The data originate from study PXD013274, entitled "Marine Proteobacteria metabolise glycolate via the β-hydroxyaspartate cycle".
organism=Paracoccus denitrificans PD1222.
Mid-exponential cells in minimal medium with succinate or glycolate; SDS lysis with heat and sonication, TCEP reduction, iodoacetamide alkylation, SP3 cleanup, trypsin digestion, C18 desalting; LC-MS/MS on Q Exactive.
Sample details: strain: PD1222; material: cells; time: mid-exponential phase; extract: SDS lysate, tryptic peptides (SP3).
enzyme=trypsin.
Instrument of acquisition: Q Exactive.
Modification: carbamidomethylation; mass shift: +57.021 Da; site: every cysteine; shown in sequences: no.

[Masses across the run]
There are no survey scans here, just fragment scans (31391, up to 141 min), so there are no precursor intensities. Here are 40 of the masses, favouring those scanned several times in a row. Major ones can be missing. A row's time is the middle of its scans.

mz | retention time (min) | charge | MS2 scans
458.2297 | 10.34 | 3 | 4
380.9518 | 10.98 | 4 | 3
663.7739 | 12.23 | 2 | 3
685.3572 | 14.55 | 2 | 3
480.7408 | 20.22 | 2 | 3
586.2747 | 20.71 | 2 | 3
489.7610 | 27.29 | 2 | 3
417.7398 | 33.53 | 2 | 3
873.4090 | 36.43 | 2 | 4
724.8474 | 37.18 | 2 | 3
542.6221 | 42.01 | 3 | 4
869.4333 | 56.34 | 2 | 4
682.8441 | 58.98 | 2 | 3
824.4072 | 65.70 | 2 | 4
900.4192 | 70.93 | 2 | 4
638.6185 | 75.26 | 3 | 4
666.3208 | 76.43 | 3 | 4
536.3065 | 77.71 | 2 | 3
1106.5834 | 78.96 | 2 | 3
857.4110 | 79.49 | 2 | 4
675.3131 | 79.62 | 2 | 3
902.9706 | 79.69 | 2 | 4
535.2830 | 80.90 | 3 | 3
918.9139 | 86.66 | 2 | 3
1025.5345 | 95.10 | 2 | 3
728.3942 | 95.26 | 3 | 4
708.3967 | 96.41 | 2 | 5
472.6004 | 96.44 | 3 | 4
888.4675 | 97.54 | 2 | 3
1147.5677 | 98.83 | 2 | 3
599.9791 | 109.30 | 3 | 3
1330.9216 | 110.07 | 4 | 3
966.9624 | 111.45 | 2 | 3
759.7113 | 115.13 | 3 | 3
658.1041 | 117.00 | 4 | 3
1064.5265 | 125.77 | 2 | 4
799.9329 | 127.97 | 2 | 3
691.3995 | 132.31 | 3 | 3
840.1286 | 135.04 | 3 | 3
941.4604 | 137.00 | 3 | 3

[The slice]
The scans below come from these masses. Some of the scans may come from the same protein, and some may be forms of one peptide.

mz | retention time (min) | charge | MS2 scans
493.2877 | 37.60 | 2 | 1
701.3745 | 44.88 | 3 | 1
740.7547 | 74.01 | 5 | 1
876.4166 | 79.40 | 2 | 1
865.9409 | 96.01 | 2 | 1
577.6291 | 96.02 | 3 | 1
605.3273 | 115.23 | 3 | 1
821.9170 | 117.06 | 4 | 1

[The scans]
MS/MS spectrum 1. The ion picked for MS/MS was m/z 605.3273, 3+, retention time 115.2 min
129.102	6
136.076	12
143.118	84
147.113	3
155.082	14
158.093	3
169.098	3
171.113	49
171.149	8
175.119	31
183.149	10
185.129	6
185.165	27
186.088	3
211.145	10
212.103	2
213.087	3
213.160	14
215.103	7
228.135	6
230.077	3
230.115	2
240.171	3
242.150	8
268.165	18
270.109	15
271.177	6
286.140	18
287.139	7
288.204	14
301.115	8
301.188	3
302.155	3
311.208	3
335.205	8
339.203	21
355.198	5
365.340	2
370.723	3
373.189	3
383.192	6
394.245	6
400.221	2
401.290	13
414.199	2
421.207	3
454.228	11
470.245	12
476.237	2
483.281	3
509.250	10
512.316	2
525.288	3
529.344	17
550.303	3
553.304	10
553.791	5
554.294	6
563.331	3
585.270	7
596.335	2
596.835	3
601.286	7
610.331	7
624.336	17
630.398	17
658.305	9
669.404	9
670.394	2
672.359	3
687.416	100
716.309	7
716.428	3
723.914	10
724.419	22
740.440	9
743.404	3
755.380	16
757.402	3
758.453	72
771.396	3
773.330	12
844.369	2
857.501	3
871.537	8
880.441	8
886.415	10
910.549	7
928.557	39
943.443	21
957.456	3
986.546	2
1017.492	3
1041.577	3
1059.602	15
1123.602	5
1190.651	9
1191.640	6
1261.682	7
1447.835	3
Peptide call: AVDPGLAMMGLAGTQILR
Certainty: confident
Other contenders: none found
Source protein: 5-oxoprolinase subunit A (pxpA, A1AYU0)
Ion assignments: 143.12 a2, 155.08 internal PG, 158.09 y1-NH3, 171.11 b2, 175.12 y1, 185.13 internal LA, 212.10 internal TQ-H2O, 213.09 internal DP, 215.10 internal VD, 230.12 internal TQ, 242.15 internal QI, 268.17 internal PGL, 270.11 internal DPG, 271.18 y2-NH3, 286.14 b3, 288.20 y2, 302.16 internal MGL, 335.21 y6-H2O++, 339.20 internal PGLA, 355.20 a4, 370.72 y7-H2O++, 373.19 internal GLAM, 383.19 b4, 400.22 internal GTQI, 401.29 y3, 470.25 internal PGLAM, 512.32 y4-NH3, 529.34 y4, 553.30 b6, 601.29 internal PGLAMM, 624.34 b7, 630.40 y5, 669.40 y6-H2O, 670.39 y6-NH3, 687.42 y6, 740.44 y7-H2O, 755.38 b8, 758.45 y7, 871.54 y8, 886.42 b9, 910.55 y9-H2O, 928.56 y9, 943.44 b10, 1041.58 y10-H2O, 1059.60 y10, 1190.65 y11, 1261.68 y12

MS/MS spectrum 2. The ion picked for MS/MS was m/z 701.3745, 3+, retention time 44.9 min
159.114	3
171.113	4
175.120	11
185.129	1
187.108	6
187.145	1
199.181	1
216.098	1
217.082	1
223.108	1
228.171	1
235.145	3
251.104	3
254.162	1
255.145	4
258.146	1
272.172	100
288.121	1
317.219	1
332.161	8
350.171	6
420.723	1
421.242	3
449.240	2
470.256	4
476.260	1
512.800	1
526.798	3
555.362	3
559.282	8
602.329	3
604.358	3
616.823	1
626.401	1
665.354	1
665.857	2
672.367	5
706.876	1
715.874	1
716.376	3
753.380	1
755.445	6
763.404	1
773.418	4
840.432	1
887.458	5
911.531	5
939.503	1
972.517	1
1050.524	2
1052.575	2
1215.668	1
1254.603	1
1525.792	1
Peptide call: VSYVKPHGALYNTIATDPR
Certainty: confident
Other contenders: none found
Source protein: 5-oxoprolinase subunit A (pxpA, A1AYU0)
Ion assignments: 159.11 a2, 175.12 y1, 185.13 internal AL, 187.11 b2, 216.10 internal NT, 217.08 internal TD, 223.11 internal SY-CO, 228.17 internal VK, 251.10 internal SY, 254.16 y2-H2O, 255.15 y2-NH3, 272.17 y2, 288.12 internal ATD, 332.16 b3-H2O, 350.17 b3, 421.24 a4, 449.24 b4, 470.26 b9++, 476.26 internal PHGAL, 526.80 b10++, 559.28 y5, 665.35 b12++, 672.37 y6, 706.88 b13-H2O++, 715.87 b13++, 763.40 y14++, 773.42 y7, 887.46 y8, 939.50 b9, 1050.52 y9, 1052.58 b10, 1215.67 b11, 1525.79 y14

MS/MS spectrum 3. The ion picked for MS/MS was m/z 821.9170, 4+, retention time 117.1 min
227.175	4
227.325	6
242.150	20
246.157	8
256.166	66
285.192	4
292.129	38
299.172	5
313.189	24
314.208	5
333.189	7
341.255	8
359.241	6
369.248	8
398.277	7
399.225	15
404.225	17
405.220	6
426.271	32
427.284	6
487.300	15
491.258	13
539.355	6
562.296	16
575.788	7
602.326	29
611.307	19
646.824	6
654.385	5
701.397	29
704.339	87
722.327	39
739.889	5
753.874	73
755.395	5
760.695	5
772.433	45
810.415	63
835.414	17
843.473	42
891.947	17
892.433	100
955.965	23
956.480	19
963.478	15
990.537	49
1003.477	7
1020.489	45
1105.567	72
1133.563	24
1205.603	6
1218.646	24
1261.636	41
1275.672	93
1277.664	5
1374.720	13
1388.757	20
Peptide call: RPMDVTHAELAADVIYQIGALQGICASAGTR
Certainty: confident
Other contenders: none found
Source protein: 5-oxoprolinase subunit A (pxpA, A1AYU0)
Ion assignments: 242.15 internal QI, 256.17 internal LAA, 292.13 internal YQ, 299.17 internal QIG, 313.19 internal ALQ, 333.19 y3, 399.23 internal ADVI, 404.23 y4, 491.26 y5, 562.30 y6, 575.79 b10++, 611.31 b11++, 646.82 b12++, 704.34 b13++, 722.33 y7, 753.87 b14++, 810.42 b15++, 835.41 y8, 891.95 b16++, 892.43 y9, 1020.49 y10, 1261.64 y13, 1374.72 y14

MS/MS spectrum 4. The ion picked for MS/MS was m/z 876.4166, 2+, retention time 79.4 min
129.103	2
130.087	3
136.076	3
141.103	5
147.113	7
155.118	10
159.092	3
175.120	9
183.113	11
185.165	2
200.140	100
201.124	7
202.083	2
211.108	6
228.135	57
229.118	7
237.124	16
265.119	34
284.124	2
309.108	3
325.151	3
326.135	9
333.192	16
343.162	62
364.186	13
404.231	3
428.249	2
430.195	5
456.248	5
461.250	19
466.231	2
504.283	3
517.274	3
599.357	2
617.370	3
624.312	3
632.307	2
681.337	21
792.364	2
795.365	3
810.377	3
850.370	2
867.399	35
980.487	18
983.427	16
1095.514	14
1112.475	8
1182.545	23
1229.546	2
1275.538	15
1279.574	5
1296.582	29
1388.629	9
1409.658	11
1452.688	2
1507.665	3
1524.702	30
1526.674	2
Peptide call: NIDLNSDLGEGYGAWK
Certainty: confident
Other contenders: none found
Source protein: 5-oxoprolinase subunit A (pxpA, A1AYU0)
Ion assignments: 129.10 y1-H2O, 130.09 y1-NH3, 136.08 Imm-Y, 147.11 y1, 159.09 Imm-W, 200.14 a2, 201.12 internal ID-CO, 202.08 internal NS, 211.11 b2-NH3, 228.14 b2, 229.12 internal ID, 325.15 b3-H2O, 326.14 b3-NH3, 333.19 y2, 343.16 b3, 404.23 y3, 428.25 a4, 430.20 internal DLNS, 456.25 b4, 461.25 y4, 624.31 y5, 681.34 y6, 792.36 y7-H2O, 810.38 y7, 850.37 y8-NH3, 867.40 y8, 980.49 y9, 1095.51 y10, 1182.55 y11, 1279.57 y12-NH3, 1296.58 y12, 1409.66 y13, 1507.67 y14-NH3, 1524.70 y14
Looks chimeric with: TYVIYEGMYDINDR, charge 2, m/z 876.40; its peaks: 175.12 y1, 265.12 b2, 364.19 b3, 517.27 y4, 795.37 y6, 983.43 y8, 1112.48 y9, 1275.54 y10

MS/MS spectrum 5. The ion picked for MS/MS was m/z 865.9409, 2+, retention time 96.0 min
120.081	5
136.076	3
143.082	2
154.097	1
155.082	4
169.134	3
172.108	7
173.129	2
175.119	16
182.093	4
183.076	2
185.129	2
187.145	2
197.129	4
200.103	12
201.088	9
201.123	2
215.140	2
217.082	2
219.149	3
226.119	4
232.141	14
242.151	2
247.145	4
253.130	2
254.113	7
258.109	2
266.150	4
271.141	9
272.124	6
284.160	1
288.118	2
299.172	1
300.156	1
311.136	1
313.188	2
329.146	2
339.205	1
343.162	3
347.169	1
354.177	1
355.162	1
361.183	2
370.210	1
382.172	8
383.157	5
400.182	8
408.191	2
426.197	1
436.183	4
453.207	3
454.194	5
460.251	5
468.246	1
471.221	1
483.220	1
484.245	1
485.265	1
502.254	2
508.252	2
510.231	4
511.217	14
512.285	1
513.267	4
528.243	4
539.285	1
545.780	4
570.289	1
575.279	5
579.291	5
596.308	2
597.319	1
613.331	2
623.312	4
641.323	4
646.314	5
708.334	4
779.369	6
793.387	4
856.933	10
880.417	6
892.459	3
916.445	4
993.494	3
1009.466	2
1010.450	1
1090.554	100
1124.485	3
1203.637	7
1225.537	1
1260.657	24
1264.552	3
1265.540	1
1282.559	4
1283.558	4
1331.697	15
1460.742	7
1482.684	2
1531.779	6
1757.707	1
Peptide call: QAAEAGLPTIAEAFADR
Certainty: confident
Other contenders: none found
Source protein: 5-oxoprolinase subunit A (pxpA, A1AYU0)
Ion assignments: 120.08 Imm-F, 143.08 internal AA, 172.11 a2, 175.12 y1, 182.09 b2-H2O, 183.08 b2-NH3, 185.13 internal IA, 200.10 b2, 201.09 internal AE, 242.15 internal AGL, 253.13 b3-H2O, 254.11 b3-NH3, 258.11 internal EAG, 271.14 b3, 272.12 internal AAE, 329.15 internal AEAG, 339.21 internal AGLP, 343.16 internal AAEA, 361.18 y3, 382.17 b4-H2O, 383.16 b4-NH3, 400.18 b4, 453.21 b5-H2O, 454.19 b5-NH3, 471.22 b5, 508.25 y4, 510.23 b6-H2O, 511.22 b6-NH3, 528.24 b6, 545.78 y10++, 579.29 y5, 613.33 a7, 623.31 b7-H2O, 641.32 b7, 708.33 y6, 779.37 y7, 793.39 y16-NH3++, 856.93 prec-H2O++, 892.46 y8, 993.49 y9, 1090.55 y10, 1203.64 y11, 1260.66 y12, 1331.70 y13, 1460.74 y14, 1531.78 y15
Looks chimeric with: LTTDALANDPVSLGTDESFADLDGR, charge 3, m/z 865.08; its peaks: 215.14 b2, 232.14 y2, 347.17 y3, 460.25 y4, 502.25 b5, 575.28 y5, 646.31 y6, 880.42 y8, 1009.47 y9, 1124.49 y10, 1225.54 y11, 1282.56 y12

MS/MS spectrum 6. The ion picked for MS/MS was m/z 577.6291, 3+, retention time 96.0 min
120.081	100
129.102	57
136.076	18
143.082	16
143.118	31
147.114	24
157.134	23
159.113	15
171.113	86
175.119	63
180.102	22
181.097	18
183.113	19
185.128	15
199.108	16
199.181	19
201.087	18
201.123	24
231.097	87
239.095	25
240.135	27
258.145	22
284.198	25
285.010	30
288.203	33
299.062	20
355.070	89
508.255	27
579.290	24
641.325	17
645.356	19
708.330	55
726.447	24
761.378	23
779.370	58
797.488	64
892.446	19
Same neutral mass as scan 5, in a different charge state and at about the same time. The peaks in common include scan 5's b7, y1, y4, y5, y6, y7 and y8.
Peptide call: QAAEAGLPTIAEAFADR
Certainty: confident
Other contenders: none found
Source protein: 5-oxoprolinase subunit A (pxpA, A1AYU0)
Ion assignments: 120.08 Imm-F, 175.12 y1, 181.10 y3++, 508.26 y4, 579.29 y5, 641.33 b7, 708.33 y6, 779.37 y7, 892.45 y8

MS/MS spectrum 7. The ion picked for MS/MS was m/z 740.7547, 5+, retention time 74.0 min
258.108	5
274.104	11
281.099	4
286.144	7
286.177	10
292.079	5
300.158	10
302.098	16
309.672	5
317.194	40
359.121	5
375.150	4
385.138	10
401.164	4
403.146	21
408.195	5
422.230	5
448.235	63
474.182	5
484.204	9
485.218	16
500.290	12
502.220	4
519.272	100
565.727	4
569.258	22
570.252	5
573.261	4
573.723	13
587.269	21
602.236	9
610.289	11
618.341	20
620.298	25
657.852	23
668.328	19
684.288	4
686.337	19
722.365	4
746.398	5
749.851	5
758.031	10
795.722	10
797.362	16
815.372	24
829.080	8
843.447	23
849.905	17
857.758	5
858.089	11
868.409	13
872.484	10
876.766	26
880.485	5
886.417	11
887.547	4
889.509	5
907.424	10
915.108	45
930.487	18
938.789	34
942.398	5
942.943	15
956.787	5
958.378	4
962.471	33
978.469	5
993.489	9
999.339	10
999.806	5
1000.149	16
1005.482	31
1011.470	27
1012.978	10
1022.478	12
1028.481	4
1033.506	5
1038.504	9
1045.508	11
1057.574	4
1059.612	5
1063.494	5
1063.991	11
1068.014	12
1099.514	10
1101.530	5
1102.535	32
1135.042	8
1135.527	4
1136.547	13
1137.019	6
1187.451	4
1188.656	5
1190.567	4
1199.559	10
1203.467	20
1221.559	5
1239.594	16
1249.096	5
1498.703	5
Peptide call: LATDGEVEAADGSVLHLHADSICVHGDSPGAVAMAAR
Certainty: confident
Other contenders: none found
Source protein: 5-oxoprolinase subunit A (pxpA, A1AYU0)
Ion assignments: 258.11 internal AAD, 274.10 internal TDG, 286.18 b3, 300.16 internal VEA, 302.10 internal DGE, 309.67 y6++, 317.19 y3, 403.15 internal TDGE, 422.23 y9++, 448.24 y4, 519.27 y5, 569.26 b6-H2O, 587.27 b6, 618.34 y6, 620.30 y13++, 668.33 b7-H2O, 686.34 b7, 746.40 y8, 749.85 y15++, 758.03 y22+++, 795.72 y23+++, 843.45 y9, 849.91 y17++, 857.76 y25+++, 858.09 y25+++ isotope, 868.41 b9-H2O, 876.77 y26+++, 886.42 b9, 907.42 y18++, 915.11 y27+++, 930.49 y10, 938.79 y28+++, 942.94 y19++, 962.47 y29+++, 1005.48 y30+++, 1011.47 y20++, 1028.48 y11-NH3, 1038.50 y31+++, 1045.51 y11, 1068.01 y21++, 1102.54 y12, 1136.55 y22++, 1239.59 y13, 1498.70 y15

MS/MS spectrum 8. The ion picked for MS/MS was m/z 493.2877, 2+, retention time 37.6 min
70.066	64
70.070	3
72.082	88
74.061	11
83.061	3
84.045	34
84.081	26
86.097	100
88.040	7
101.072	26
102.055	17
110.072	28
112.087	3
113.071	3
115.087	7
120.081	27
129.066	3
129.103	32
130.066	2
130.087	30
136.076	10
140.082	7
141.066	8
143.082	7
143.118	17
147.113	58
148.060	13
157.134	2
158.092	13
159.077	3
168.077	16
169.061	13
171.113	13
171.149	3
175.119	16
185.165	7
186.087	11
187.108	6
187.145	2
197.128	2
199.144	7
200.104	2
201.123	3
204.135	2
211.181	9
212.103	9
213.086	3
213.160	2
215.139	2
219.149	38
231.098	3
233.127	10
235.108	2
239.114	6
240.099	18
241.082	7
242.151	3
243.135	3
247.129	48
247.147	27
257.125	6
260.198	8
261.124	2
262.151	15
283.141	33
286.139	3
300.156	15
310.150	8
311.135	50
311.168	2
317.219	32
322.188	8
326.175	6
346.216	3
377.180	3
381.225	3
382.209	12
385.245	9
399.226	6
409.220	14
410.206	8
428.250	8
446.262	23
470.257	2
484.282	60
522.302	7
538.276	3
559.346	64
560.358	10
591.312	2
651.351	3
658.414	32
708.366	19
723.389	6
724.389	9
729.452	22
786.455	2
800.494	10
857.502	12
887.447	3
Peptide call: QGAAVIEGIK
Certainty: confident
Other contenders: none found
Source protein: 5-oxoprolinase subunit A (pxpA, A1AYU0)
Ion assignments: 72.08 Imm-V, 84.05 Imm-E-H2O, 84.08 Imm-K-NH3, 86.10 Imm-L/I, 101.07 a1, 102.06 Imm-E, 115.09 internal AA-CO, 129.07 internal GA, 129.10 y1-H2O, 130.09 y1-NH3, 143.08 internal AA, 143.12 internal AV-CO, 147.11 y1, 158.09 a2, 168.08 b2-H2O, 169.06 b2-NH3, 171.11 internal AV, 185.17 internal VI-CO, 186.09 b2, 200.10 internal GAA, 213.16 internal VI, 215.14 internal IE-CO, 239.11 b3-H2O, 240.10 b3-NH3, 242.15 internal AAV, 243.14 internal IE, 257.13 b3, 260.20 y2, 300.16 internal IEG, 310.15 b4-H2O, 311.14 b4-NH3, 317.22 y3, 399.23 internal VIEG, 409.22 b5-H2O, 410.21 b5-NH3, 428.25 y4-H2O, 446.26 y4, 484.28 prec-H2O++, 522.30 b6-H2O, 559.35 y5, 651.35 b7-H2O, 658.41 y6, 708.37 b8-H2O, 729.45 y7, 800.49 y8, 857.50 y9

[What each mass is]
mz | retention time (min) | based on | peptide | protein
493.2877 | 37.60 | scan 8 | QGAAVIEGIK | pxpA
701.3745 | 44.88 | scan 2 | VSYVKPHGALYNTIATDPR | pxpA
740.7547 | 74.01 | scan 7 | LATDGEVEAADGSVLHLHADSICVHGDSPGAVAMAAR | pxpA
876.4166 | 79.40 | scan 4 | NIDLNSDLGEGYGAWK | pxpA
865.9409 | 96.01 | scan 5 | QAAEAGLPTIAEAFADR | pxpA
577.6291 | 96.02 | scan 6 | QAAEAGLPTIAEAFADR | pxpA
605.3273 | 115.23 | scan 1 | AVDPGLAMMGLAGTQILR | pxpA
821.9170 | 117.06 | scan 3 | RPMDVTHAELAADVIYQIGALQGICASAGTR | pxpA

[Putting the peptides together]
- Scans 1, 2, 3, 4, 5, 6, 7 and 8: 7 peptides of 5-oxoprolinase subunit A (pxpA, A1AYU0). These scans cover residues 4-19, 76-170 and 201-237 of its 257 residues.